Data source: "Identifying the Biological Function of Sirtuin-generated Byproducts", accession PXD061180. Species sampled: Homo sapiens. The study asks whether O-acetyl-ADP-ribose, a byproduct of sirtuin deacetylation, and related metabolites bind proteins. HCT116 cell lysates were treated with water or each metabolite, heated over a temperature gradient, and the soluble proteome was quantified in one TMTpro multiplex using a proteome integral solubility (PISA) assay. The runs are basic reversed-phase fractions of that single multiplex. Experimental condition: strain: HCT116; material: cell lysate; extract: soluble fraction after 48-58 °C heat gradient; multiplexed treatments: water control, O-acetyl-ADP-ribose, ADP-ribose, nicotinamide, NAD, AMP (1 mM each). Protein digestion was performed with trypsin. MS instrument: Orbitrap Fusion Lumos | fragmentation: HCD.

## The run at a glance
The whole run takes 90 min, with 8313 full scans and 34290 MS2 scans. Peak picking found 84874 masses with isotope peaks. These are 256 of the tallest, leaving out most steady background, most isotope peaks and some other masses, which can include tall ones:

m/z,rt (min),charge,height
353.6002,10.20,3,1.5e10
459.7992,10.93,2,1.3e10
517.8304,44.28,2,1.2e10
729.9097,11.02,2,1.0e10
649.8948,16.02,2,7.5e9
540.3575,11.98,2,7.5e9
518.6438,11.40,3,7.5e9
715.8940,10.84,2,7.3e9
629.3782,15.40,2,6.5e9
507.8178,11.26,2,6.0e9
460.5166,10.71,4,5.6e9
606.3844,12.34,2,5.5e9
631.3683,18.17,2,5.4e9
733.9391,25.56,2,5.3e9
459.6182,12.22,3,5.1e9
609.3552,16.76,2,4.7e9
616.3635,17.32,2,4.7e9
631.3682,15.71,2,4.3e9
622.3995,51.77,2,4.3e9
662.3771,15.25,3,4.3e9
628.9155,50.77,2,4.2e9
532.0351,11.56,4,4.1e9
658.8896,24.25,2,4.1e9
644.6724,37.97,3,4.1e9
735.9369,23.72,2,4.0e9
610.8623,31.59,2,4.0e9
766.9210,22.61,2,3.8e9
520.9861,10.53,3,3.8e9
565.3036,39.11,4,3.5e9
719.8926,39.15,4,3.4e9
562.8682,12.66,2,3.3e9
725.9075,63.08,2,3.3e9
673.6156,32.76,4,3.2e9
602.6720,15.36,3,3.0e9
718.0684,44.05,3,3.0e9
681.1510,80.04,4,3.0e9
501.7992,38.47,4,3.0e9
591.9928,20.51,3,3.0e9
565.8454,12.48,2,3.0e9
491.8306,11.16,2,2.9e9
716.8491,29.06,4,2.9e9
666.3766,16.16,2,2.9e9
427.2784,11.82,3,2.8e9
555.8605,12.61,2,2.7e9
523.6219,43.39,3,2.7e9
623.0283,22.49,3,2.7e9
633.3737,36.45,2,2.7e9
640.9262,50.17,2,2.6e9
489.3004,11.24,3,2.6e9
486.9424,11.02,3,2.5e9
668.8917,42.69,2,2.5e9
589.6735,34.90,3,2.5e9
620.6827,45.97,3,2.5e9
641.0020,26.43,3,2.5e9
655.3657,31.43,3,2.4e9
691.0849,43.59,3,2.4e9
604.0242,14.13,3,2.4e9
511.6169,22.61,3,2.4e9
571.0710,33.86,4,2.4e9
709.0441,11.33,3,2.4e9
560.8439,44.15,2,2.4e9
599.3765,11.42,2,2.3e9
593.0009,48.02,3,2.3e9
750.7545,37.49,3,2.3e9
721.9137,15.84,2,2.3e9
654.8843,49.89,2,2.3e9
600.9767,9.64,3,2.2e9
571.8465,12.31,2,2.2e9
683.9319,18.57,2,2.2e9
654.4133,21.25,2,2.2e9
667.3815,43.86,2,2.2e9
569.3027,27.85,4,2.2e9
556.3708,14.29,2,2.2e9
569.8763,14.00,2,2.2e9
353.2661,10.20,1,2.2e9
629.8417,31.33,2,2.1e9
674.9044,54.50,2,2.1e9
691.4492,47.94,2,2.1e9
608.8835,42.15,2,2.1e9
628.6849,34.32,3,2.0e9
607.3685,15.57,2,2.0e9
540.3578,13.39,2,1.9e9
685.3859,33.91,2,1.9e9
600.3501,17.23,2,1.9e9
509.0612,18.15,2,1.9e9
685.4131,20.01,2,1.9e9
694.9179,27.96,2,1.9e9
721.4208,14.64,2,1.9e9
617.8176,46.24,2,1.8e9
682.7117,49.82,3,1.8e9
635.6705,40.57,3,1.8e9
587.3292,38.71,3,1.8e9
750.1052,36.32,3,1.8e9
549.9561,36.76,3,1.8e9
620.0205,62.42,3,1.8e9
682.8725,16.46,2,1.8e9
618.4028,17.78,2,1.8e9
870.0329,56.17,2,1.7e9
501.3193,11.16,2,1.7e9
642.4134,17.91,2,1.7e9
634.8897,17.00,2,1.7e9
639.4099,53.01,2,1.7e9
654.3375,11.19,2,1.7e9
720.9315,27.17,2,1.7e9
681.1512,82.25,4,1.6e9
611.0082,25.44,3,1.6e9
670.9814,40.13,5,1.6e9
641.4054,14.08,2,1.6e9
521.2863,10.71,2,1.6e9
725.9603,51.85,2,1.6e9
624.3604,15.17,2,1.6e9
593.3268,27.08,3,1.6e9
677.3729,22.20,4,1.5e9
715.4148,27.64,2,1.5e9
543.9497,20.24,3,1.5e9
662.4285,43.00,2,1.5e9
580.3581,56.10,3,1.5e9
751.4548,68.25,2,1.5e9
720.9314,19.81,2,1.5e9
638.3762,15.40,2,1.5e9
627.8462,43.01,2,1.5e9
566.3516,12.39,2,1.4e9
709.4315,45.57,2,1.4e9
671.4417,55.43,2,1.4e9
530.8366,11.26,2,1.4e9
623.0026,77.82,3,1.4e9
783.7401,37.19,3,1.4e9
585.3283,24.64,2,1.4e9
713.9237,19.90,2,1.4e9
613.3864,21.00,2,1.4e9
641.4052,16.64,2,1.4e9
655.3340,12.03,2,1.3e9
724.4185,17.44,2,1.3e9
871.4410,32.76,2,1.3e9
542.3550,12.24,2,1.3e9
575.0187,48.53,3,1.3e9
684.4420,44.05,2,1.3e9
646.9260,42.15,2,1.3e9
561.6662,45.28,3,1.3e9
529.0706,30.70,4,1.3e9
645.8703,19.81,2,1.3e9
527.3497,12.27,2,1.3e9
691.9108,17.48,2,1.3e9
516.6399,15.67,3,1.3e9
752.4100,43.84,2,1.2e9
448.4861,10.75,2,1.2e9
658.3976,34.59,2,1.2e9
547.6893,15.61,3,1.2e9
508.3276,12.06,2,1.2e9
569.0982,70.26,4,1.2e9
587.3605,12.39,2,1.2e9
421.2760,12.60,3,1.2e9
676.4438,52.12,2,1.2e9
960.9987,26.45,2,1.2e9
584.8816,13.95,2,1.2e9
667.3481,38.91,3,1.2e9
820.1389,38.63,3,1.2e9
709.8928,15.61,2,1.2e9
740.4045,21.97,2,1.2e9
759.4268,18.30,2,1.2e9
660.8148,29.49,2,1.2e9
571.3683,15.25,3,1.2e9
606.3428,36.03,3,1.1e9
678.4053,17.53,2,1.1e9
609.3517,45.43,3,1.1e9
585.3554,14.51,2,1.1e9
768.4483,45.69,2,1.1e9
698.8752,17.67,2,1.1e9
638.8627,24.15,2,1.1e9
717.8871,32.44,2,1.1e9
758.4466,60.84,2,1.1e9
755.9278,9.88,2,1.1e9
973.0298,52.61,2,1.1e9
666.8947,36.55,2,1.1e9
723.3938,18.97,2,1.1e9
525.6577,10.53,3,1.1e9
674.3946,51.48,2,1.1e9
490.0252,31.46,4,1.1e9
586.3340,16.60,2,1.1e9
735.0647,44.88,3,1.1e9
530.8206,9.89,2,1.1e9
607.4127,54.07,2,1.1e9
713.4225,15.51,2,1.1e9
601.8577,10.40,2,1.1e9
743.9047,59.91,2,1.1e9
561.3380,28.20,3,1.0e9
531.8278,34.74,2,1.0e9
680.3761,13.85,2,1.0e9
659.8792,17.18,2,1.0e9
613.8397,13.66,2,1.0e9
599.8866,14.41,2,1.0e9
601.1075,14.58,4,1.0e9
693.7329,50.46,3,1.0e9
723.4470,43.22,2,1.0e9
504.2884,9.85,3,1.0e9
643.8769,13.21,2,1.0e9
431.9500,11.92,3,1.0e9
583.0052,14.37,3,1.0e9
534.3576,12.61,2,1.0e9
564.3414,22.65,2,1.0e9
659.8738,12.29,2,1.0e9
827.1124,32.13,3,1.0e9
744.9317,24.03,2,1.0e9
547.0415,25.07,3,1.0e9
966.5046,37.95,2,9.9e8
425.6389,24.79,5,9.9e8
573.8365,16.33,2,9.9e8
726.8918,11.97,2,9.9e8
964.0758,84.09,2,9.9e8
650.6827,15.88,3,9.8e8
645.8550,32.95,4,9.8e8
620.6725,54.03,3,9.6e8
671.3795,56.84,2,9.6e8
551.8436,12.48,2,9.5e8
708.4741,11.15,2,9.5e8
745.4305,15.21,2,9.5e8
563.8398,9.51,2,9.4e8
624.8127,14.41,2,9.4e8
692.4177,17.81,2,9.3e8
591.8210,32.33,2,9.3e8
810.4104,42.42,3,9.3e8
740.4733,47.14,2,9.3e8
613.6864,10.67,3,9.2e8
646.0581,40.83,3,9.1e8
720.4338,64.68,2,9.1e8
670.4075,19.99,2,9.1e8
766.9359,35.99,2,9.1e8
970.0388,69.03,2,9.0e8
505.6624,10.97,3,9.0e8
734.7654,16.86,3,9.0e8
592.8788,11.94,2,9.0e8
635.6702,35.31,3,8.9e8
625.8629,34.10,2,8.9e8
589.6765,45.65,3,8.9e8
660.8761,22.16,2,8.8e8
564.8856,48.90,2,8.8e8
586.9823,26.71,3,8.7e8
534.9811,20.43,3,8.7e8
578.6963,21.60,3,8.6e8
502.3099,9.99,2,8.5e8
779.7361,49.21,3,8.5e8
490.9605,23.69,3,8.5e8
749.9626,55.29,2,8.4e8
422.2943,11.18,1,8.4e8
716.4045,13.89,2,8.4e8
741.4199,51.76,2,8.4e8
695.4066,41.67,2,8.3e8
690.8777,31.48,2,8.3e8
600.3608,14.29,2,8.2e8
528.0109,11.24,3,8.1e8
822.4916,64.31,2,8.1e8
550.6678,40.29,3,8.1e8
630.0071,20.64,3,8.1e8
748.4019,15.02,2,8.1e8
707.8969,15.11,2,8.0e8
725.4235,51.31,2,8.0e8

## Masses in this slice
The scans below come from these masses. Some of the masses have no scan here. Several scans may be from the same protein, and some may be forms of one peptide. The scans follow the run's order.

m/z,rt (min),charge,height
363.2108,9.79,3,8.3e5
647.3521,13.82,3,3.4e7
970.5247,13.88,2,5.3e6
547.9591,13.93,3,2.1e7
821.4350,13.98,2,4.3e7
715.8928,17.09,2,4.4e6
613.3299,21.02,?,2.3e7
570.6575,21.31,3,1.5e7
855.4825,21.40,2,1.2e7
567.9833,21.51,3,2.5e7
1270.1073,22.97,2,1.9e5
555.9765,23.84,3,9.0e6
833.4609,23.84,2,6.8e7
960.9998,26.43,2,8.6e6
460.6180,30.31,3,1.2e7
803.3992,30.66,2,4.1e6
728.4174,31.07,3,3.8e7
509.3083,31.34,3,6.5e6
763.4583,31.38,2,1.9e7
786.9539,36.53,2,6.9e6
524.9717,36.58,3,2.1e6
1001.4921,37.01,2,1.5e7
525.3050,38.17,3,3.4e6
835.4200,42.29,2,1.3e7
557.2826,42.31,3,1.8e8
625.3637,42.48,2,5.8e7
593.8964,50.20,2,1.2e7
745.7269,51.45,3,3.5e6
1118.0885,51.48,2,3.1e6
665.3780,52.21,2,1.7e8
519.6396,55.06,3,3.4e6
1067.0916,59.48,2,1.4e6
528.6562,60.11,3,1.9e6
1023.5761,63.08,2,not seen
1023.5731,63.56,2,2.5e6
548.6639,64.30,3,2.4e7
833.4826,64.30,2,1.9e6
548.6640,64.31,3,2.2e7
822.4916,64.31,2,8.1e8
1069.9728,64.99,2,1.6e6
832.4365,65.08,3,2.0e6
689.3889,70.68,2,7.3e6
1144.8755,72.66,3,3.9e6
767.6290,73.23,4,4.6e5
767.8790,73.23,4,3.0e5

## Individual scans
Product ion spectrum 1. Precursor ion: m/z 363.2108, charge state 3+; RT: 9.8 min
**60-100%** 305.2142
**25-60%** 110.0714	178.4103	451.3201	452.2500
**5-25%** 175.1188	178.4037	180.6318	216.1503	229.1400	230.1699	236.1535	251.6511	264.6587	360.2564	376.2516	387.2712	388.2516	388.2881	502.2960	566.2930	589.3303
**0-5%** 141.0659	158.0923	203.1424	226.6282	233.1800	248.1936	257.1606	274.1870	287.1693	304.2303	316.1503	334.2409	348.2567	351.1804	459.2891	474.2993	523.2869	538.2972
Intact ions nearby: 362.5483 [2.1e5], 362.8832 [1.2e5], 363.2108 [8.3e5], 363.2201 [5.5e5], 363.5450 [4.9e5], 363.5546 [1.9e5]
Putative peptide: (tmtpro)-GHSDLVR
Reliability: 99%
Could also be: none in contention
Fragment assignments:
110.0714	imm(H)
158.0923	y_1-NH3+
175.1188	y_1+
251.6511	y_4++
257.1606	y_2-NH3+
274.1870	y_2+
305.2142	tag ion
316.1503	int(SDL)
334.2409	a_1+
351.1804	b_4++
387.2712	y_3+
502.2960	y_4+
589.3303	y_5+

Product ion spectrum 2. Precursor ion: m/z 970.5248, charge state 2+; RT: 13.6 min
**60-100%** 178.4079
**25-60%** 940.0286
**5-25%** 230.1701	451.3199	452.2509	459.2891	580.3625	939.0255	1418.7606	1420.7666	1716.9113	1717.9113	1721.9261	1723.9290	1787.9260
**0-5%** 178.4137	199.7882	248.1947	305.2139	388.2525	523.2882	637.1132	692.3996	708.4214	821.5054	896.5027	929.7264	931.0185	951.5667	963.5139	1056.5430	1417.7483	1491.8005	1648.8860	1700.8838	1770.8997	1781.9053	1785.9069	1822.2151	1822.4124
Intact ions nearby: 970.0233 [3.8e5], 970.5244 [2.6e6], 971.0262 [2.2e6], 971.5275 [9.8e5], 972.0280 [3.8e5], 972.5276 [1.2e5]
Putative peptide: (tmtpro)-M(ox)APQENQLQEK(tmtpro)
Reliability: 90%
Could also be: none in contention
Fragment assignments:
305.2139	tag ion
451.3199	y_1+
452.2509	b_1+
459.2891	b_2-CH4SO+
523.2882	b_2+
580.3625	y_2+
708.4214	y_3+
821.5054	y_4+
1417.7483	y_9+

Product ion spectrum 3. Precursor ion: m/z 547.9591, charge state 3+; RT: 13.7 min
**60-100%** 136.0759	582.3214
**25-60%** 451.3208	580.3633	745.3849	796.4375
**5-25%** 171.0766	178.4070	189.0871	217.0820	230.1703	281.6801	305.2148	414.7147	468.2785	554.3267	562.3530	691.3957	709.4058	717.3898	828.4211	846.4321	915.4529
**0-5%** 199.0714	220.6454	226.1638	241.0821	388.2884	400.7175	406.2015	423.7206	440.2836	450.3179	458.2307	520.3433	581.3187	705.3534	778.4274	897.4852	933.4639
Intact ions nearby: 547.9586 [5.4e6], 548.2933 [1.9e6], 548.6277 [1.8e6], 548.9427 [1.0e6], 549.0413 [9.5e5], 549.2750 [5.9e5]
Putative peptide: (tmtpro)-YNYTSEEK(tmtpro)
Reliability: 99%
Could also be: none in contention
Fragment assignments:
136.0759	imm(Y)
171.0766	int(TS-H2O)
189.0871	int(TS)
199.0714	int(SE-H2O)
217.0820	int(SE)
226.1638	y_1++
281.6801	y_2-H2O++
305.2148	tag ion
440.2836	a_1+
451.3208	y_1+
468.2785	b_1+
554.3267	a_2+
562.3530	y_2-H2O+
580.3633	y_2+
582.3214	b_2+
691.3957	y_3-H2O+
709.4058	y_3+
717.3898	a_3+
745.3849	b_3+
778.4274	y_4-H2O+
796.4375	y_4+
828.4211	b_4-H2O+
846.4321	b_4+
897.4852	y_5+
915.4529	b_5-H2O+
933.4639	b_5+

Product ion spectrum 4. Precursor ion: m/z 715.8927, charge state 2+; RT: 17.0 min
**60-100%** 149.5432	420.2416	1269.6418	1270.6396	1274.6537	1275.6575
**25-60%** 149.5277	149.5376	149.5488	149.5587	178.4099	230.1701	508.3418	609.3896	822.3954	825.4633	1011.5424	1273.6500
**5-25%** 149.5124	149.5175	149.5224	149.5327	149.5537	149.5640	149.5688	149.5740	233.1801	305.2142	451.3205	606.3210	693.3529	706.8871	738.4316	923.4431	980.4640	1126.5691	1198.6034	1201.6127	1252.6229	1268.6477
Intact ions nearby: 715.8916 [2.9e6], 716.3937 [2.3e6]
Putative peptide: (tmtpro)-DWSETGK(tmtpro)
Reliability: 99%
Could also be: none in contention
Fragment assignments:
305.2142	tag ion
420.2416	b_1+
451.3205	y_1+
508.3418	y_2+
606.3210	b_2+
609.3896	y_3+
693.3529	b_3+
706.8871	precursor-H2O++
738.4316	y_4+
822.3954	b_4+
825.4633	y_5+
923.4431	b_5+
980.4640	b_6+
1011.5424	y_6+

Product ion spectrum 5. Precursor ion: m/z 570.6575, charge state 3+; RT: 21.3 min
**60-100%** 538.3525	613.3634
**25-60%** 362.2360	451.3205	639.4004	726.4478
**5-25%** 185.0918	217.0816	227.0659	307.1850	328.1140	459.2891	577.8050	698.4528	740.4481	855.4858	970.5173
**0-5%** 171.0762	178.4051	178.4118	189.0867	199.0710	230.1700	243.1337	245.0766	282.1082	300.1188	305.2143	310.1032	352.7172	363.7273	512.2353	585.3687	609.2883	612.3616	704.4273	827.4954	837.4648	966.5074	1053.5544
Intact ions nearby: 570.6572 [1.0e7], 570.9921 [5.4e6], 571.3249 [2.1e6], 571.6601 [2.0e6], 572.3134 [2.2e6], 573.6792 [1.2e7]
Putative peptide: (tmtpro)-GPPGLEDTTSK(tmtpro)
Reliability: 99%
Could also be: none in contention
Fragment assignments:
171.0762	int(TS-H2O)
189.0867	int(TS)
199.0710	int(DT-H2O)
217.0816	int(DT)
227.0659	int(ED-H2O)
243.1337	int(LE)
245.0766	int(ED)
305.2143	tag ion
362.2360	b_1+
451.3205	y_1+
459.2891	b_2+
512.2353	int(PGLED)
538.3525	y_2+
585.3687	a_4+
609.2883	int(PPGLED)
613.3634	b_4+
639.4004	y_3+
698.4528	a_5+
726.4478	b_5+
740.4481	y_4+
827.4954	a_6+
855.4858	b_6+
966.5074	y_6-H2O+
970.5173	b_7+
1053.5544	b_8-H2O+

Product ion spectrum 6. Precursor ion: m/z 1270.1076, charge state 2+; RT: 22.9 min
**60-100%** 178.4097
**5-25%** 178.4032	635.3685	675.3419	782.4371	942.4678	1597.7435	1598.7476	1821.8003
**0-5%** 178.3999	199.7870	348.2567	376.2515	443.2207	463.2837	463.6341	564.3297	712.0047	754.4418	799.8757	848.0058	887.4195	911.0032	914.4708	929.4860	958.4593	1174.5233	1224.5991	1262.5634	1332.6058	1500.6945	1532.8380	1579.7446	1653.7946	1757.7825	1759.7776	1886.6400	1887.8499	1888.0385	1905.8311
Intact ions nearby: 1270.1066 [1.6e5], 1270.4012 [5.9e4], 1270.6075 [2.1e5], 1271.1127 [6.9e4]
Putative peptide: (tmtpro)-ASTAFC(cam)PPAASSEAPDGPSSTAR
Reliability: 99%
Could also be: none in contention
Fragment assignments:
348.2567	a_1+
376.2515	b_1+
463.2837	b_2+
564.3297	b_3+
635.3685	b_4+
675.3419	y_7+
754.4418	a_5+
782.4371	b_5+
887.4195	y_9+
914.4708	a_6+
942.4678	b_6+
958.4593	y_10+
1174.5233	y_12+
1332.6058	y_14+
1500.6945	y_16+
1579.7446	y_17-H2O+
1597.7435	y_17+
1598.7476	y_17+ iso1
1757.7825	y_18+

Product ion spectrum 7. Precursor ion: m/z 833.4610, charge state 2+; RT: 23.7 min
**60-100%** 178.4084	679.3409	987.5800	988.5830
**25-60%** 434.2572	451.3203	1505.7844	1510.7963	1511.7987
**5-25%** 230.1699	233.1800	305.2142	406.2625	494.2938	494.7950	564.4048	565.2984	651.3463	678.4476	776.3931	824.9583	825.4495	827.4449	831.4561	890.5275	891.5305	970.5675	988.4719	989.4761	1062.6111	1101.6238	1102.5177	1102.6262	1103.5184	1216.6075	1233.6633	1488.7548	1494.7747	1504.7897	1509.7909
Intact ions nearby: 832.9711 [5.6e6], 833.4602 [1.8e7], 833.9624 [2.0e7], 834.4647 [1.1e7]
Putative peptide: (tmtpro)-EMNPPDNIK(tmtpro)
Reliability: 99%
Could also be: none in contention
Fragment assignments:
305.2142	tag ion
406.2625	a_1+
434.2572	b_1+
451.3203	y_1+
494.2938	y_6++
564.4048	y_2+
565.2984	b_2+
651.3463	a_3+
678.4476	y_3+
679.3409	b_3+
776.3931	b_4+
890.5275	y_5+
987.5800	y_6+
988.4719	b_6+
1101.6238	y_7+
1102.5177	b_7+

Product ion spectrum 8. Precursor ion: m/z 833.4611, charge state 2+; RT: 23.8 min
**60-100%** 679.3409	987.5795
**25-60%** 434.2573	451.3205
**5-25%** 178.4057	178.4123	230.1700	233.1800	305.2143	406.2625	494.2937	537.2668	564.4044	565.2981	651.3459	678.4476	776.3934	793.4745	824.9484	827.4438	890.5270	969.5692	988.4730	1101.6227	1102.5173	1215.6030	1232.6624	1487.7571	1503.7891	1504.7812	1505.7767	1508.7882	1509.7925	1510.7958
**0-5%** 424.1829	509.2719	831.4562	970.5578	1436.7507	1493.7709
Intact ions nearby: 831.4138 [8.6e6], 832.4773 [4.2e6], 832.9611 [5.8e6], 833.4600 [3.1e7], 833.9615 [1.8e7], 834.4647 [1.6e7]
The same precursor as scan 7 and at about the same time. Shared peaks include scan 7's b_7+, y_1+, y_2+, y_3+, y_5+, y_6+, y_6++ and y_7+.
Putative peptide: (tmtpro)-EMNPPDNIK(tmtpro)
Reliability: 99%
Could also be: none in contention
Fragment assignments:
305.2143	tag ion
406.2625	a_1+
424.1829	int(NPPD)
434.2573	b_1+
451.3205	y_1+
494.2937	y_6++
537.2668	int(PPDNI)
564.4044	y_2+
565.2981	b_2+
651.3459	a_3+
678.4476	y_3+
679.3409	b_3+
776.3934	b_4+
793.4745	y_4+
824.9484	precursor-NH3++
890.5270	y_5+
969.5692	y_6-H2O+
970.5578	y_6-NH3+
987.5795	y_6+
988.4730	b_6+
1101.6227	y_7+
1102.5173	b_7+
1215.6030	b_8+
1232.6624	y_8+

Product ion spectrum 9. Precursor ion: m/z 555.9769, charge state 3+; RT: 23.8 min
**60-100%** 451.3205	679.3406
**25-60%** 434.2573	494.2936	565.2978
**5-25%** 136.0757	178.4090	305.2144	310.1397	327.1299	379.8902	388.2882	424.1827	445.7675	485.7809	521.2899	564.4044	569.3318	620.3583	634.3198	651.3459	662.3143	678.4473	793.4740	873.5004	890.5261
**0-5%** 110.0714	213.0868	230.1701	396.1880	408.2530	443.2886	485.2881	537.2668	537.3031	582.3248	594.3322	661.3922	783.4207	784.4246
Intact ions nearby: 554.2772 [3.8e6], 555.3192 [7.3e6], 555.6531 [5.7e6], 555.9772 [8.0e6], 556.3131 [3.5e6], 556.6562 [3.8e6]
The same neutral mass as scan 8, at another charge and at about the same time. Recurring here: that scan's b_2+, b_3+, y_1+, y_2+, y_3+, y_4+, y_5+ and y_6++.
Putative peptide: (tmtpro)-EMNPPDNIK(tmtpro)
Reliability: 99%
Could also be: none in contention
Fragment assignments:
213.0868	int(PD)
305.2144	tag ion
310.1397	int(PPD)
327.1299	int(PDN)
424.1827	int(NPPD)
434.2573	b_1+
445.7675	y_5++
451.3205	y_1+
485.2881	y_6-H2O++
485.7809	y_6-NH3++
494.2936	y_6++
537.2668	int(PPDNI)
537.3031	a_2+
564.4044	y_2+
565.2978	b_2+
651.3459	a_3+
662.3143	b_3-NH3+
678.4473	y_3+
679.3406	b_3+
793.4740	y_4+
873.5004	y_5-NH3+
890.5261	y_5+

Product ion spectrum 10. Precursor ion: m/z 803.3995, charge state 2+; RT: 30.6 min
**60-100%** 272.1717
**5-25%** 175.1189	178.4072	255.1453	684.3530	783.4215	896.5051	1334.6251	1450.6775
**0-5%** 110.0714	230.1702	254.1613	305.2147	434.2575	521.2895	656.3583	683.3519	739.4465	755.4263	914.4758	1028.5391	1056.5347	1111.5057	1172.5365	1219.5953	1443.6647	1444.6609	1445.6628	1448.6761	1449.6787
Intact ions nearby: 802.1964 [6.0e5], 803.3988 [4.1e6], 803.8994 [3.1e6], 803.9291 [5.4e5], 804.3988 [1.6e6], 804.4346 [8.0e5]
Putative peptide: (tmtpro)-ESYVLC(cam)YDPR
Reliability: 99%
Could also be: none in contention
Fragment assignments:
175.1189	y_1+
254.1613	y_2-H2O+
255.1453	y_2-NH3+
272.1717	y_2+
305.2147	tag ion
434.2575	b_1+
521.2895	b_2+
656.3583	a_3+
684.3530	b_3+
755.4263	a_4+
783.4215	b_4+
896.5051	b_5+
1028.5391	a_6+
1056.5347	b_6+
1172.5365	y_9+
1219.5953	b_7+
1334.6251	b_8+

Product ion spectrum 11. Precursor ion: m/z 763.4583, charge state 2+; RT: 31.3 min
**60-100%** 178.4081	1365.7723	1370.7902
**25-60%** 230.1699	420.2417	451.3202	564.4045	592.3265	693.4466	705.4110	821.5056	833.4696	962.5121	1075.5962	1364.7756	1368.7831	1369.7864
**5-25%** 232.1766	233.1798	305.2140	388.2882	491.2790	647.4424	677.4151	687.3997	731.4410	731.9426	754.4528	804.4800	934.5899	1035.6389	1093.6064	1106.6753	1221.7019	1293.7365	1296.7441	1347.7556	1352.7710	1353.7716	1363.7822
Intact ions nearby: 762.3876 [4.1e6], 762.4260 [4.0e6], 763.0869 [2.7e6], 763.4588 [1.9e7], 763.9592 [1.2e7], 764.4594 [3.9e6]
Putative peptide: (tmtpro)-DATIQELK(tmtpro)
Reliability: 99%
Could also be: none in contention
Fragment assignments:
305.2140	tag ion
420.2417	b_1+
451.3202	y_1+
491.2790	b_2+
564.4045	y_2+
592.3265	b_3+
677.4151	a_4+
687.3997	b_4-H2O+
693.4466	y_3+
705.4110	b_4+
754.4528	precursor-H2O++
804.4800	y_4-NH3+
821.5056	y_4+
833.4696	b_5+
934.5899	y_5+
962.5121	b_6+
1035.6389	y_6+
1075.5962	b_7+
1106.6753	y_7+

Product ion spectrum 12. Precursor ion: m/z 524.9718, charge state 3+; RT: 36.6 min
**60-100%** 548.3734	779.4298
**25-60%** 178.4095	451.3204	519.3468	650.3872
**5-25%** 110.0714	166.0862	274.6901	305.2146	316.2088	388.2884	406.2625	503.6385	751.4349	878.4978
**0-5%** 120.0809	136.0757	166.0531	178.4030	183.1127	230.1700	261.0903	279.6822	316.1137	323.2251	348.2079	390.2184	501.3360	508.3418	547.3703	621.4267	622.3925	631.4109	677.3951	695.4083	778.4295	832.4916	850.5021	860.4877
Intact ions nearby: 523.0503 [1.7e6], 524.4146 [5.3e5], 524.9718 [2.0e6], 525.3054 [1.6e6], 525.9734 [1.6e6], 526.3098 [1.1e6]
Putative peptide: (tmtpro)-TLMEVM(ox)PK(tmtpro)
Reliability: 99%
Could also be: none in contention
Fragment assignments:
261.0903	int(ME)
274.6901	y_2++
305.2146	tag ion
316.2088	y_3-CH4SO++
348.2079	y_3++
406.2625	b_1+
451.3204	y_1+
501.3360	b_2-H2O+
503.6385	precursor-CH4SO+++
519.3468	b_2+
548.3734	y_2+
622.3925	a_3+
631.4109	y_3-CH4SO+
650.3872	b_3+
677.3951	y_3-H2O+
695.4083	y_3+
751.4349	a_4+
779.4298	b_4+
850.5021	a_5+
860.4877	b_5-H2O+
878.4978	b_5+

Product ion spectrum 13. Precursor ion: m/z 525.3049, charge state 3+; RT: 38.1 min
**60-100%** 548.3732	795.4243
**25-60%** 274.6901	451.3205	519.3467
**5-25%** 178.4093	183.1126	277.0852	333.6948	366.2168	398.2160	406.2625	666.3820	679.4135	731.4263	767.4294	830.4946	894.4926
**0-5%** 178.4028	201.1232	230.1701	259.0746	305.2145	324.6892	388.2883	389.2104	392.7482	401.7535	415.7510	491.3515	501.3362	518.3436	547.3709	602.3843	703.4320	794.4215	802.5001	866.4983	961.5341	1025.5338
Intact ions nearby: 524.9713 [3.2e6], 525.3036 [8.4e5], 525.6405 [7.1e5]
Putative peptide: (tmtpro)-TLM(ox)EVMPK(tmtpro) as its M+1 isotope
Reliability: 99%
Could also be: none in contention
Fragment assignments:
259.0746	int(M(ox)E-H2O)
274.6901	y_2++
277.0852	int(M(ox)E)
305.2145	tag ion
406.2625	b_1+
451.3205	y_1+
491.3515	a_2+
501.3362	b_2-H2O+
519.3467	b_2+
548.3732	y_2+
602.3843	b_3-CH4SO+
666.3820	b_3+
679.4135	y_3+
731.4263	b_4-CH4SO+
767.4294	a_4+
795.4243	b_4+
830.4946	b_5-CH4SO+
866.4983	a_5+
894.4926	b_5+
961.5341	b_6-CH4SO+
1025.5338	b_6+

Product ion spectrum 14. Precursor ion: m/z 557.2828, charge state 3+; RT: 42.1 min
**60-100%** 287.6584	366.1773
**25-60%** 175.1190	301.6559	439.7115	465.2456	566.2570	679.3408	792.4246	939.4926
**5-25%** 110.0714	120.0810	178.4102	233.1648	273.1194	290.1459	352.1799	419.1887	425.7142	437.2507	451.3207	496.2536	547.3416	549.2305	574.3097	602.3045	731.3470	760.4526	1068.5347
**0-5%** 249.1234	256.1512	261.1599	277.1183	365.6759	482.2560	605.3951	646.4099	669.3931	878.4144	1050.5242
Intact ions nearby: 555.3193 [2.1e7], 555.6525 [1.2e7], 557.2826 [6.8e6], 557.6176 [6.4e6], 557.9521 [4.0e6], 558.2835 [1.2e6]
Putative peptide: (tmtpro)-C(cam)HEFLIFEDR
Reliability: 99%
Could also be: none in contention
Fragment assignments:
110.0714	imm(H)
120.0810	imm(F)
175.1190	y_1+
233.1648	int(FL-CO)
249.1234	int(EF-CO)
261.1599	int(FL)
273.1194	y_2-NH3+
277.1183	int(EF)
290.1459	y_2+
301.6559	b_2++
366.1773	b_3++
419.1887	y_3+
437.2507	a_1+
439.7115	b_4++
465.2456	b_1+
496.2536	b_5++
549.2305	y_4-NH3+
566.2570	y_4+
574.3097	a_2+
602.3045	b_2+
679.3408	y_5+
731.3470	b_3+
792.4246	y_6+
878.4144	b_4+
939.4926	y_7+
1050.5242	y_8-H2O+
1068.5347	y_8+

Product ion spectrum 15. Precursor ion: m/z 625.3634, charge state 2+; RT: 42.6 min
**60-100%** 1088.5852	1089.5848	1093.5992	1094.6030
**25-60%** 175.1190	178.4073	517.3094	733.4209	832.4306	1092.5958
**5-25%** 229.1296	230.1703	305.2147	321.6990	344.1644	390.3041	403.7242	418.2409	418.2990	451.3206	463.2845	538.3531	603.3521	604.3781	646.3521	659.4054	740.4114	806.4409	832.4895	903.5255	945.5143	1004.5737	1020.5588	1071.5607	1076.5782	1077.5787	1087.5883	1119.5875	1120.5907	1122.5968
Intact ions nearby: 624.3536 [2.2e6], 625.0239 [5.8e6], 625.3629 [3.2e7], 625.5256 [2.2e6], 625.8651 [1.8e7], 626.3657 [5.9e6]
Putative peptide: (tmtpro)-LWEVATAR
Reliability: 99%
Could also be: none in contention
Fragment assignments:
175.1190	y_1+
229.1296	y_2-NH3+
305.2147	tag ion
390.3041	a_1+
418.2409	y_4+
418.2990	b_1+
517.3094	y_5+
604.3781	b_2+
646.3521	y_6+
733.4209	b_3+
832.4306	y_7+
832.4895	b_4+
903.5255	b_5+
1004.5737	b_6+

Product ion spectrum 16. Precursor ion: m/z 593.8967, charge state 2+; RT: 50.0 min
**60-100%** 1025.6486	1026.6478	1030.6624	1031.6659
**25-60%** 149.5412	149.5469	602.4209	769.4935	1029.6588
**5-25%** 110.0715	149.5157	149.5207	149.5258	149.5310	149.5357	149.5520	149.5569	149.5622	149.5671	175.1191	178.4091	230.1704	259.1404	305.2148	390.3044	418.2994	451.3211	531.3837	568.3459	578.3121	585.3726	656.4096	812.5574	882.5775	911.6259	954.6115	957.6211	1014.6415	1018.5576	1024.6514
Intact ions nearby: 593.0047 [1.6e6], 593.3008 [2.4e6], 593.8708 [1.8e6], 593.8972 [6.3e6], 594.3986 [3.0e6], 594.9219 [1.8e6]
Putative peptide: (tmtpro)-IIAPLVTR
Reliability: 99%
Could also be: none in contention
Fragment assignments:
175.1191	y_1+
259.1404	y_2-NH3+
305.2148	tag ion
390.3044	a_1+
418.2994	b_1+
531.3837	b_2+
568.3459	y_5-NH3+
585.3726	y_5+
602.4209	b_3+
656.4096	y_6+
769.4935	y_7+
812.5574	b_5+
911.6259	b_6+

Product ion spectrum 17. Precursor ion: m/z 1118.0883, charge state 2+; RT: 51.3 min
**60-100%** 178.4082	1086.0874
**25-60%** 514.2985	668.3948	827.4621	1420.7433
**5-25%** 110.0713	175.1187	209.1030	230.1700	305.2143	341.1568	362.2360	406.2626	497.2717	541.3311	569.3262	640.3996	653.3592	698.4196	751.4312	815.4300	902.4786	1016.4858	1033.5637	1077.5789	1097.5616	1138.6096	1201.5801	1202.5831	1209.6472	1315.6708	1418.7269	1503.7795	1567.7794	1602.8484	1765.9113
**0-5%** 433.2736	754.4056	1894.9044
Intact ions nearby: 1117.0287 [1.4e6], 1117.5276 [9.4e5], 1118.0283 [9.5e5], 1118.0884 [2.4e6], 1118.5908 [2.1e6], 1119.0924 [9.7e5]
Putative peptide: (tmtpro)-TYVM(ox)PNAPVDEAIPLER
Reliability: 99%
Could also be: none in contention
Fragment assignments:
175.1187	y_1+
305.2143	tag ion
406.2626	b_1+
497.2717	y_4-NH3+
514.2985	y_4+
541.3311	a_2+
569.3262	b_2+
640.3996	a_3+
668.3948	b_3+
698.4196	y_6+
751.4312	b_4-CH4SO+
815.4300	b_4+
827.4621	y_7+
1033.5637	b_7-CH4SO+
1086.0874	precursor-CH4SO++
1097.5616	b_7+
1138.6096	y_10+
1209.6472	y_11+
1420.7433	y_13+
1503.7795	y_14-CH4SO+
1567.7794	y_14+
1602.8484	y_15-CH4SO+
1765.9113	y_16-CH4SO+

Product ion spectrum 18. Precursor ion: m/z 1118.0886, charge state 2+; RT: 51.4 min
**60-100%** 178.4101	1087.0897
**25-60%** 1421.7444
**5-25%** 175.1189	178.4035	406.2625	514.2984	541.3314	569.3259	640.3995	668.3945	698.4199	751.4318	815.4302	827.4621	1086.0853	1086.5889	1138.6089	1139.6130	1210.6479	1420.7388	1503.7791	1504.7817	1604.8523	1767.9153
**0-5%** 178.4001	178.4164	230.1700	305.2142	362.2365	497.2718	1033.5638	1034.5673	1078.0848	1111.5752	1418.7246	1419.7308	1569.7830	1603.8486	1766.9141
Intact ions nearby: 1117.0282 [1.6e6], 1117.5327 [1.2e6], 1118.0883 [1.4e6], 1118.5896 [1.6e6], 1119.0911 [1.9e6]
The same precursor as scan 17 and at about the same time. Recurring here: scan 17's b_3+, b_4+, y_1+, y_4+, y_6+, y_7+, y_10+ and y_13+.
Putative peptide: (tmtpro)-TYVM(ox)PNAPVDEAIPLER
Reliability: 99%
Could also be: none in contention
Fragment assignments:
175.1189	y_1+
305.2142	tag ion
406.2625	b_1+
497.2718	y_4-NH3+
514.2984	y_4+
541.3314	a_2+
569.3259	b_2+
640.3995	a_3+
668.3945	b_3+
698.4199	y_6+
751.4318	b_4-CH4SO+
815.4302	b_4+
827.4621	y_7+
1033.5638	b_7-CH4SO+
1034.5673	b_7-CH4SO+ iso1
1086.0853	precursor-CH4SO++
1138.6089	y_10+
1420.7388	y_13+
1503.7791	y_14-CH4SO+

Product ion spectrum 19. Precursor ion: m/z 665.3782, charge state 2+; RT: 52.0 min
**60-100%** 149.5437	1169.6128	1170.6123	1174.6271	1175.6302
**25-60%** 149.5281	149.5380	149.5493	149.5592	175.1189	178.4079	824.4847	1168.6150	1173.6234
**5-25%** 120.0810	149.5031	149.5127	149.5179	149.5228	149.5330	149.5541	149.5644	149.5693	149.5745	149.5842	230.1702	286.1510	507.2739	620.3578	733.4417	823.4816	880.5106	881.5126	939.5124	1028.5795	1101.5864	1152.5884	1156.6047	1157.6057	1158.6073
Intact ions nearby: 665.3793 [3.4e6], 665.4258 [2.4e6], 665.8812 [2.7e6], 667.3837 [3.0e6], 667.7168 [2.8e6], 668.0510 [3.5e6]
Putative peptide: (tmtpro)-SDIIFFQR
Reliability: 90%
Could also be: none in contention
Fragment assignments:
120.0810	imm(F)
175.1189	y_1+
286.1510	y_2-NH3+
507.2739	b_2+
620.3578	b_3+
733.4417	b_4+
823.4816	y_6+
880.5106	b_5+

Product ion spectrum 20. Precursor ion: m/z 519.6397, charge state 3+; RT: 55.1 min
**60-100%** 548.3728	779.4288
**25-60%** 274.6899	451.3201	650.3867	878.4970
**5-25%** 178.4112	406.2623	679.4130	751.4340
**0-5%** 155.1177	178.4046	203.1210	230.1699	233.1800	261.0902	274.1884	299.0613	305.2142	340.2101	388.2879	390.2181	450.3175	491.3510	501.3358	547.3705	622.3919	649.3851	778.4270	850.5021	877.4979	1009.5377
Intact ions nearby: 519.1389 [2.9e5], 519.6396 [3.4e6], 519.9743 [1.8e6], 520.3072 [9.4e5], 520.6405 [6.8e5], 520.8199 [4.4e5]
Compared with scan 12, this peptide measures about 16.00 Da lighter. Shared peaks include scan 12's b_1+, b_3+, b_4+, b_5+, y_1+, y_2+ and y_2++. Shifted by that mass, divided by the ion's charge: scan 12's y_3+ to 679.4130, y_3++ to 340.2101.
Putative peptide: (tmtpro)-TLMEVMPK(tmtpro)
Reliability: 99%
Could also be: none in contention
Fragment assignments:
261.0902	int(ME)
274.6899	y_2++
305.2142	tag ion
340.2101	y_3++
406.2623	b_1+
451.3201	y_1+
491.3510	a_2+
501.3358	b_2-H2O+
548.3728	y_2+
622.3919	a_3+
650.3867	b_3+
679.4130	y_3+
751.4340	a_4+
779.4288	b_4+
850.5021	a_5+
878.4970	b_5+
1009.5377	b_6+

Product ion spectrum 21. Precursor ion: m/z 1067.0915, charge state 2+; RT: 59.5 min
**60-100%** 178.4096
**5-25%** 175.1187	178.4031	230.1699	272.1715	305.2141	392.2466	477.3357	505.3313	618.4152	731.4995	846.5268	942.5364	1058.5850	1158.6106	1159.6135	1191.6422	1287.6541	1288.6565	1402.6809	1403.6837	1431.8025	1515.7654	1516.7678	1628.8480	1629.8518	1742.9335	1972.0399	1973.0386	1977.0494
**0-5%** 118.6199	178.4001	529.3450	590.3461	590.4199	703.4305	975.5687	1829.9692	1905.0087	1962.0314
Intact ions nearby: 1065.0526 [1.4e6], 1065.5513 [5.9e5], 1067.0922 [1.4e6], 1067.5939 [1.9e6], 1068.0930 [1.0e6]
Putative peptide: (tmtpro)-SILIDESEPTTNIQIR
Reliability: 99%
Could also be: none in contention
Fragment assignments:
175.1187	y_1+
305.2141	tag ion
392.2466	b_1+
477.3357	a_2+
505.3313	b_2+
529.3450	y_4+
590.4199	a_3+
618.4152	b_3+
731.4995	b_4+
846.5268	b_5+
942.5364	y_8+
975.5687	b_6+
1058.5850	precursor-NH3++
1158.6106	y_10+
1159.6135	y_10+ iso1
1191.6422	b_8+
1287.6541	y_11+
1288.6565	y_11+ iso1
1402.6809	y_12+
1403.6837	y_12+ iso1
1515.7654	y_13+
1628.8480	y_14+

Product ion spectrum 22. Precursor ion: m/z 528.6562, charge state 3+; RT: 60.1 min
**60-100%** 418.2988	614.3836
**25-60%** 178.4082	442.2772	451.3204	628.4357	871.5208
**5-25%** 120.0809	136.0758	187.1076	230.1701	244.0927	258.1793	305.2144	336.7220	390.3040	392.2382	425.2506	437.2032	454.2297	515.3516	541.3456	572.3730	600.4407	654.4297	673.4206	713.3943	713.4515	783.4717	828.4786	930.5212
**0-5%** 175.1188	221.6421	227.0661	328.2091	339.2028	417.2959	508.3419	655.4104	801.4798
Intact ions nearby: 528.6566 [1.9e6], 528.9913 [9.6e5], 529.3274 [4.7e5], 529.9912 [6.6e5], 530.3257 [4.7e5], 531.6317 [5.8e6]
Putative peptide: (tmtpro)-PLGTQELVPGLR
Reliability: 90%
Could also be: none in contention
Fragment assignments:
175.1188	y_1+
221.6421	y_4++
305.2144	tag ion
392.2382	y_7++
425.2506	y_4-NH3+
442.2772	y_4+
515.3516	b_2+
541.3456	y_5+
572.3730	b_3+
654.4297	y_6+
655.4104	b_4-H2O+
673.4206	b_4+
783.4717	y_7+
801.4798	b_5+
930.5212	b_6+

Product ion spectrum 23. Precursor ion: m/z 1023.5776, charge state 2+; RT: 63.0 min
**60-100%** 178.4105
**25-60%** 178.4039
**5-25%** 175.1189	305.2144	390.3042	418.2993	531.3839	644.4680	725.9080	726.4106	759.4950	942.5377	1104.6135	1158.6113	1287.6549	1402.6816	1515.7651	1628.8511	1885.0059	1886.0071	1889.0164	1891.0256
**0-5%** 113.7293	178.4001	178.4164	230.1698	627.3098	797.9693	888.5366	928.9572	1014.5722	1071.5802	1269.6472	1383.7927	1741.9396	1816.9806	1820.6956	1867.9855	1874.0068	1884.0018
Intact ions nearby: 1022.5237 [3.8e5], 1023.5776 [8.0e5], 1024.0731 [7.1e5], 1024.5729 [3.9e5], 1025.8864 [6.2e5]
Compared with scan 21, the neutral mass is about 87.03 Da lighter. The peaks in common include scan 21's y_1+, y_8+, y_10+, y_11+, y_12+, y_13+ and y_14+. Shifted by that mass: that scan's b_2+ to 418.2993 (b_1+ here), b_3+ to 531.3839 (b_2+ here), b_4+ to 644.4680 (b_3+ here), b_5+ to 759.4950 (b_4+ here), b_6+ to 888.5366 (b_5+ here).
Putative peptide: (tmtpro)-ILIDESEPTTNIQIR
Reliability: 99%
Could also be: none in contention
Fragment assignments:
175.1189	y_1+
305.2144	tag ion
390.3042	a_1+
418.2993	b_1+
531.3839	b_2+
644.4680	b_3+
759.4950	b_4+
888.5366	b_5+
942.5377	y_8+
1014.5722	precursor-H2O++
1071.5802	y_9+
1104.6135	b_7+
1158.6113	y_10+
1269.6472	y_11-H2O+
1287.6549	y_11+
1402.6816	y_12+
1515.7651	y_13+
1628.8511	y_14+

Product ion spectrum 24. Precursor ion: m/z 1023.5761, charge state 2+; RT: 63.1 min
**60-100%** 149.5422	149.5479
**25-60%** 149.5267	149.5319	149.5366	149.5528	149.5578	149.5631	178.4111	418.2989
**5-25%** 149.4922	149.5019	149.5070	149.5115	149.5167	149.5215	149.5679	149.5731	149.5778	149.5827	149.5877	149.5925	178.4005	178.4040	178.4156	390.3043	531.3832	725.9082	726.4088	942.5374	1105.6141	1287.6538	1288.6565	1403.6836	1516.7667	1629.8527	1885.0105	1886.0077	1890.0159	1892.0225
The same precursor as scan 23 and at about the same time. The peaks in common include that scan's b_1+, b_2+, y_8+ and y_11+.
Putative peptide: (tmtpro)-ILIDESEPTTNIQIR
Reliability: 70%
Could also be: none in contention
Fragment assignments:
390.3043	a_1+
418.2989	b_1+
531.3832	b_2+
942.5374	y_8+
1287.6538	y_11+

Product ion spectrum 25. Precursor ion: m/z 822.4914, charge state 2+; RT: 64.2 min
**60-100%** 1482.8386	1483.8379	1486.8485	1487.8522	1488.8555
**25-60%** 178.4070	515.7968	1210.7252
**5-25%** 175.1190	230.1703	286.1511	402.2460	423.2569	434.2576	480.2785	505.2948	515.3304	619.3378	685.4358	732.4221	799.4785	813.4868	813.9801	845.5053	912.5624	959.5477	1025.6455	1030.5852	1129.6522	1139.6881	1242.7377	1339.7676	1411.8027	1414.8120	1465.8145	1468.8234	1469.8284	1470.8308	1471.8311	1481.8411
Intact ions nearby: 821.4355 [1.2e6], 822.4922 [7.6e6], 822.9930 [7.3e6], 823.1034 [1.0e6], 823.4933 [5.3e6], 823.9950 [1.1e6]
Putative peptide: (tmtpro)-EANLLNAVIVQR
Reliability: 99%
Could also be: none in contention
Fragment assignments:
175.1190	y_1+
286.1511	y_2-NH3+
402.2460	y_3+
434.2576	b_1+
505.2948	b_2+
515.3304	y_4+
619.3378	b_3+
685.4358	y_6+
732.4221	b_4+
799.4785	y_7+
813.4868	precursor-H2O++
813.9801	precursor-NH3++
845.5053	b_5+
912.5624	y_8+
959.5477	b_6+
1025.6455	y_9+
1030.5852	b_7+
1129.6522	b_8+
1139.6881	y_10+
1210.7252	y_11+
1242.7377	b_9+

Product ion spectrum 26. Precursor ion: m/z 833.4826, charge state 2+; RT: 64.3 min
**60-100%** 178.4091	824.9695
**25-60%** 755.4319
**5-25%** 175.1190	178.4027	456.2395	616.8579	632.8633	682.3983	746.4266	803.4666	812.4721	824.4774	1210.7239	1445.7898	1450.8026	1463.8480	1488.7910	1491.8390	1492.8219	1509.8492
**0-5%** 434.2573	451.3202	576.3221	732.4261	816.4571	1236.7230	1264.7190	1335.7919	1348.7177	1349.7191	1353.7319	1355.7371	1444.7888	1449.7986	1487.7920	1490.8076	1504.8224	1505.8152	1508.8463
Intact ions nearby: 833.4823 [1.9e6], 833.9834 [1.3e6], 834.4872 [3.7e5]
Putative peptide: (tmtpro)-EANLLNAVIVQR, carrying a sodium ion in place of a proton (+21.982 Da) at an undetermined site
Reliability: 25%
Could also be: none in contention
Fragment assignments:
175.1190	y_1+
456.2395	b_1+
824.4774	precursor-H2O++
824.9695	precursor-NH3++
1210.7239	y_11+
1236.7230	a_9+
1264.7190	b_9+
1463.8480	a_11+
1491.8390	b_11+

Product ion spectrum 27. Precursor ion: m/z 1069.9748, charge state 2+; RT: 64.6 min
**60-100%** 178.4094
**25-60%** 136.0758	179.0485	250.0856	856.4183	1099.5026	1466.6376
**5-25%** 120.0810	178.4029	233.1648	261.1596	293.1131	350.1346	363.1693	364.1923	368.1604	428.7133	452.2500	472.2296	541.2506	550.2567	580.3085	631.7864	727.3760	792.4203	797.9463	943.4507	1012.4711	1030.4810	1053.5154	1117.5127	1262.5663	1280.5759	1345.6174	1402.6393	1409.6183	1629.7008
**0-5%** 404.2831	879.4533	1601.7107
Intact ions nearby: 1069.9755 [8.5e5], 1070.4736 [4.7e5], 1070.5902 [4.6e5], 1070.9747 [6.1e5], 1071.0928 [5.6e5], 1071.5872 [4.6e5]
Putative peptide: (tmtpro)-M(ox)QFESSSYEGYFLAC(cam)
Reliability: 99%
Could also be: none in contention
Fragment assignments:
120.0810	imm(F)
136.0758	imm(Y)
179.0485	y_1+
233.1648	int(FL-CO)
250.0856	y_2+
261.1596	int(FL)
293.1131	int(YE)
350.1346	int(YEG)
363.1693	y_3+
368.1604	int(GYF)
452.2500	b_1+
580.3085	b_2+
727.3760	b_3+
792.4203	b_4-CH4SO+
856.4183	b_4+
879.4533	b_5-CH4SO+
943.4507	b_5+
1012.4711	b_6-H2O+
1030.4810	b_6+
1053.5154	b_7-CH4SO+
1099.5026	b_7-H2O+
1117.5127	b_7+
1262.5663	b_8-H2O+
1280.5759	b_8+
1345.6174	b_9-CH4SO+
1402.6393	b_10-CH4SO+
1409.6183	b_9+
1466.6376	b_10+
1601.7107	a_11+
1629.7008	b_11+

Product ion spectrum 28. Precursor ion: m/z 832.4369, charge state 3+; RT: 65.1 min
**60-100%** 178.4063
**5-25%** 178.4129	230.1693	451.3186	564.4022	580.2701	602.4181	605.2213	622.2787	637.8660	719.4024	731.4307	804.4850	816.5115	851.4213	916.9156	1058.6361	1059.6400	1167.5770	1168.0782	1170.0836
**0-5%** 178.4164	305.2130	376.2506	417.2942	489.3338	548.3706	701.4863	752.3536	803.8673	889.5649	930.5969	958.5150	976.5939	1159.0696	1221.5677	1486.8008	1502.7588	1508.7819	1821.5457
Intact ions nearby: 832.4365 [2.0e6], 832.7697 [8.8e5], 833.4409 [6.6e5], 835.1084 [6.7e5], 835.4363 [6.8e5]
Putative peptide: unidentified

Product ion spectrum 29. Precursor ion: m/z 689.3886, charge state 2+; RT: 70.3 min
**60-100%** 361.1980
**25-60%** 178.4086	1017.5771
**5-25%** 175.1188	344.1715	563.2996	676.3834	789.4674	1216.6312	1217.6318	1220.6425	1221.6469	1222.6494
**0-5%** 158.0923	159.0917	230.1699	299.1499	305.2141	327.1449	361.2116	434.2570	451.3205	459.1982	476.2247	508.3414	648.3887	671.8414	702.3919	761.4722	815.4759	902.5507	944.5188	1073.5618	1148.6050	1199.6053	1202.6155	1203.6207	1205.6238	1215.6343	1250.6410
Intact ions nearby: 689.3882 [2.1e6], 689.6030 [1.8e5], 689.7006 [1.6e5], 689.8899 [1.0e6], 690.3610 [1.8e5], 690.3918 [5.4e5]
Putative peptide: (tmtpro)-EELLLDWR
Reliability: 99%
Could also be: none in contention
Fragment assignments:
158.0923	y_1-NH3+
159.0917	imm(W)
175.1188	y_1+
305.2141	tag ion
344.1715	y_2-NH3+
361.1980	y_2+
434.2570	b_1+
459.1982	y_3-NH3+
476.2247	y_3+
563.2996	b_2+
648.3887	a_3+
676.3834	b_3+
702.3919	y_5+
761.4722	a_4+
789.4674	b_4+
815.4759	y_6+
902.5507	b_5+
944.5188	y_7+
1017.5771	b_6+

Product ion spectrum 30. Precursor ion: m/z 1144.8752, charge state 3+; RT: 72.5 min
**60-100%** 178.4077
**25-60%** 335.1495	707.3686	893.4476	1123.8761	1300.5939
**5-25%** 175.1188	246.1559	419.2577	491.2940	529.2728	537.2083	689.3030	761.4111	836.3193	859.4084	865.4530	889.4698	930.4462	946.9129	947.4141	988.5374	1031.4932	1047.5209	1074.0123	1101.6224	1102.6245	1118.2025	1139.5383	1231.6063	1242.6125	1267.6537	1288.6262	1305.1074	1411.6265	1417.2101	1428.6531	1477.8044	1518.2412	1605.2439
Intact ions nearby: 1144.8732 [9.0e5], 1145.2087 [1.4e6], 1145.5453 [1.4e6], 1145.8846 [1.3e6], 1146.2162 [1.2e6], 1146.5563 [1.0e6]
Putative peptide: (tmtpro)-NLNDQVLFIDQGNRPLFEDM(ox)TDSDC(cam)R
Reliability: 90%
Could also be: none in contention
Fragment assignments:
175.1188	y_1+
335.1495	y_2+
419.2577	b_1+
537.2083	y_4+
761.4111	b_4+
836.3193	y_7-CH4SO+
889.4698	b_5+
988.5374	b_6+
1101.6224	b_7+
1102.6245	b_7+ iso1

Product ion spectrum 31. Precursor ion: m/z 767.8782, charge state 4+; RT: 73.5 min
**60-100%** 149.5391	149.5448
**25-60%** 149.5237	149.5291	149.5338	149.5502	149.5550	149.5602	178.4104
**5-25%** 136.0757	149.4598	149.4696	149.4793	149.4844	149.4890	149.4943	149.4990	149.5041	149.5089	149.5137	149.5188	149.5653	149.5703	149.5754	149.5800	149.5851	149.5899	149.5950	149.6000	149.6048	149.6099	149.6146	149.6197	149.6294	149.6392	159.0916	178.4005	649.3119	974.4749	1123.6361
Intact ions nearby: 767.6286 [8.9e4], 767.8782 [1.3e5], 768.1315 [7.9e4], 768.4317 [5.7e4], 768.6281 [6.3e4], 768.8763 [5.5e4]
Putative peptide: (tmtpro)-DDNLETYWQSDGSQPHLVNIQFR as its M+2 isotope
Reliability: 45%
Could also be: none in contention
Fragment assignments:
136.0757	imm(Y)
159.0916	imm(W)
649.3119	b_3+
974.4749	b_6-H2O+
1123.6361	y_9+

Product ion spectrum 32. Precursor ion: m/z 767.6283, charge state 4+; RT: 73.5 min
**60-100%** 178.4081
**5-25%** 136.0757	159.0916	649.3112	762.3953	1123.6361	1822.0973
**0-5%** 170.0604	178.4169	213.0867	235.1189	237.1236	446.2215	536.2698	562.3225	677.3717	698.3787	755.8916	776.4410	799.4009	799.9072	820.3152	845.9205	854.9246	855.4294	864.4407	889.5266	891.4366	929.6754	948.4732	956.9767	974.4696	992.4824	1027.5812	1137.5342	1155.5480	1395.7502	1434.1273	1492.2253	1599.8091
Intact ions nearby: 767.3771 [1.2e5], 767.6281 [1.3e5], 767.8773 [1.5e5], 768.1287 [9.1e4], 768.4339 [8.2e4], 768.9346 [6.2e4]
Putative peptide: (tmtpro)-DDNLETYWQSDGSQPHLVNIQFR as its M+1 isotope
Reliability: 99%
Could also be: none in contention
Fragment assignments:
136.0757	imm(Y)
159.0916	imm(W)
562.3225	y_9++
649.3112	b_3+
677.3717	y_5+
698.3787	y_12++
755.8916	y_13++
762.3953	b_4+
776.4410	y_6+
799.4009	y_14++
799.9072	y_14++ iso1
854.9246	y_15-NH3++
855.4294	y_15-NH3++ iso1
889.5266	y_7+
891.4366	b_5+
974.4696	b_6-H2O+
992.4824	b_6+
1123.6361	y_9+
1137.5342	b_7-H2O+
1155.5480	b_7+
1395.7502	y_12+

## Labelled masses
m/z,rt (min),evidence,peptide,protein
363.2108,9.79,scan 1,(tmtpro)-GHSDLVR,BOP1
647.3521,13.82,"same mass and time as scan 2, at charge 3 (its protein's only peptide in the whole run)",(tmtpro)-M(ox)APQENQLQEK(tmtpro),XRCC4 (rests on one peptide)
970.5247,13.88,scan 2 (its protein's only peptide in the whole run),(tmtpro)-M(ox)APQENQLQEK(tmtpro),XRCC4 (rests on one peptide)
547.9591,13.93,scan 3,(tmtpro)-YNYTSEEK(tmtpro),CYFIP1 (or a close relative)
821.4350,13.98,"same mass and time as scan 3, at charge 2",(tmtpro)-YNYTSEEK(tmtpro),CYFIP1 (or a close relative)
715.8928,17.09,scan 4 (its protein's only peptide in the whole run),(tmtpro)-DWSETGK(tmtpro),CARNMT1 (rests on one peptide)
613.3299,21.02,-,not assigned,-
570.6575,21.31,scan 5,(tmtpro)-GPPGLEDTTSK(tmtpro),USP19 (or a close relative)
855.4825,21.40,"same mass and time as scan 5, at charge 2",(tmtpro)-GPPGLEDTTSK(tmtpro),USP19 (or a close relative)
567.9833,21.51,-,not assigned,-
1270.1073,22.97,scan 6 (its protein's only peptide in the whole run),(tmtpro)-ASTAFC(cam)PPAASSEAPDGPSSTAR,PITPNM1 (rests on one peptide)
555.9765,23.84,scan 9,(tmtpro)-EMNPPDNIK(tmtpro),IL18
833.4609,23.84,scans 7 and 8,(tmtpro)-EMNPPDNIK(tmtpro),IL18
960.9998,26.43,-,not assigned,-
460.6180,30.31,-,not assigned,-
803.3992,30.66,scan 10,(tmtpro)-ESYVLC(cam)YDPR,ENDOG
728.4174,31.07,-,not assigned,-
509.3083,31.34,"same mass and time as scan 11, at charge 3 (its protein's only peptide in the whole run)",(tmtpro)-DATIQELK(tmtpro),TUFT1 (rests on one peptide)
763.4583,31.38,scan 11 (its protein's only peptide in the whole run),(tmtpro)-DATIQELK(tmtpro),TUFT1 (rests on one peptide)
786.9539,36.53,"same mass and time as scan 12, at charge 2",(tmtpro)-TLMEVM(ox)PK(tmtpro),CYFIP1
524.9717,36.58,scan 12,(tmtpro)-TLMEVM(ox)PK(tmtpro),CYFIP1
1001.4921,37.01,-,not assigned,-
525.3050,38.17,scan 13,(tmtpro)-TLM(ox)EVMPK(tmtpro) as its M+1 isotope,CYFIP1
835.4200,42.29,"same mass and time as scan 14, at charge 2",(tmtpro)-C(cam)HEFLIFEDR,UMPS
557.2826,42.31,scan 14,(tmtpro)-C(cam)HEFLIFEDR,UMPS
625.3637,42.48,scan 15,(tmtpro)-LWEVATAR,BOP1
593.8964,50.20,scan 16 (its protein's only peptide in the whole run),(tmtpro)-IIAPLVTR,PLOD2 (rests on one peptide)
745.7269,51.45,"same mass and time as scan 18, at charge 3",(tmtpro)-TYVM(ox)PNAPVDEAIPLER,ENDOG
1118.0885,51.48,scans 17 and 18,(tmtpro)-TYVM(ox)PNAPVDEAIPLER,ENDOG
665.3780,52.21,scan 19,(tmtpro)-SDIIFFQR,IL18
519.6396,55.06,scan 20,(tmtpro)-TLMEVMPK(tmtpro),CYFIP1
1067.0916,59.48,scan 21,(tmtpro)-SILIDESEPTTNIQIR,NSFL1C
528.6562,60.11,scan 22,(tmtpro)-PLGTQELVPGLR,USP19
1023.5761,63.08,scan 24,(tmtpro)-ILIDESEPTTNIQIR (uncertain),"NSFL1C, if the peptide is right"
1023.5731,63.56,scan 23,(tmtpro)-ILIDESEPTTNIQIR,NSFL1C
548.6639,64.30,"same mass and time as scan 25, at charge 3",(tmtpro)-EANLLNAVIVQR,NSFL1C
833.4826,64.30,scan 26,(tmtpro)-EANLLNAVIVQR with a sodium ion in place of a proton (+21.982 Da); the site is not settled (only a guess),"NSFL1C, if the peptide is right"
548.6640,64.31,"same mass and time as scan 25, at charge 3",(tmtpro)-EANLLNAVIVQR,NSFL1C
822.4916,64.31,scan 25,(tmtpro)-EANLLNAVIVQR,NSFL1C
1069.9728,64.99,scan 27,(tmtpro)-M(ox)QFESSSYEGYFLAC(cam),IL18
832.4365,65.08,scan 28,not assigned,-
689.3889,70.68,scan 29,(tmtpro)-EELLLDWR,USP19 (or a close relative)
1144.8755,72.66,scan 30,(tmtpro)-NLNDQVLFIDQGNRPLFEDM(ox)TDSDC(cam)R,IL18
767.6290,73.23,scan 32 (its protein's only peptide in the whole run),(tmtpro)-DDNLETYWQSDGSQPHLVNIQFR as its M+1 isotope,ANAPC10 (rests on one peptide)
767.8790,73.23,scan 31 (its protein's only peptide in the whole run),(tmtpro)-DDNLETYWQSDGSQPHLVNIQFR as its M+2 isotope (only a guess),"ANAPC10, if the peptide is right (rests on one peptide)"

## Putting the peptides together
- Scans 1 and 15: 2 peptides of Ribosome biogenesis protein BOP1 (BOP1, Q14137). These scans cover residues 411-417 and 439-446 of its 746 residues.
- Scans 3, 12, 13 and 20: 2 peptides of Cytoplasmic FMR1-interacting protein 1 (CYFIP1, Q7L576). These scans cover residues 441-448 and 951-958 of its 1253 residues. 1 of the peptides could also come from a close relative.
- Scans 5, 22 and 29: 3 peptides of Isoform 2 of Ubiquitin carboxyl-terminal hydrolase 19 (USP19, O94966-2). These scans cover residues 13-23, 99-106 and 190-201 of its 660 residues. 2 of the peptides could also come from a close relative.
- Scans 7, 8, 9, 19, 27 and 30: 4 peptides of Interleukin-18 (IL18, Q14116). These scans cover residues 50-75, 121-129, 133-140 and 149-163 of its 193 residues.
- Scans 10, 17 and 18: 2 peptides of Endonuclease G, mitochondrial (ENDOG, Q14249). These scans cover residues 79-88 and 246-262 of its 297 residues.
- Scans 21, 23 and 25: 3 peptides of NSFL1 cofactor p47 (NSFL1C, Q9UNZ2). These scans cover residues 286-301 and 357-368 of its 370 residues. Scans 24 and 26 may belong here too.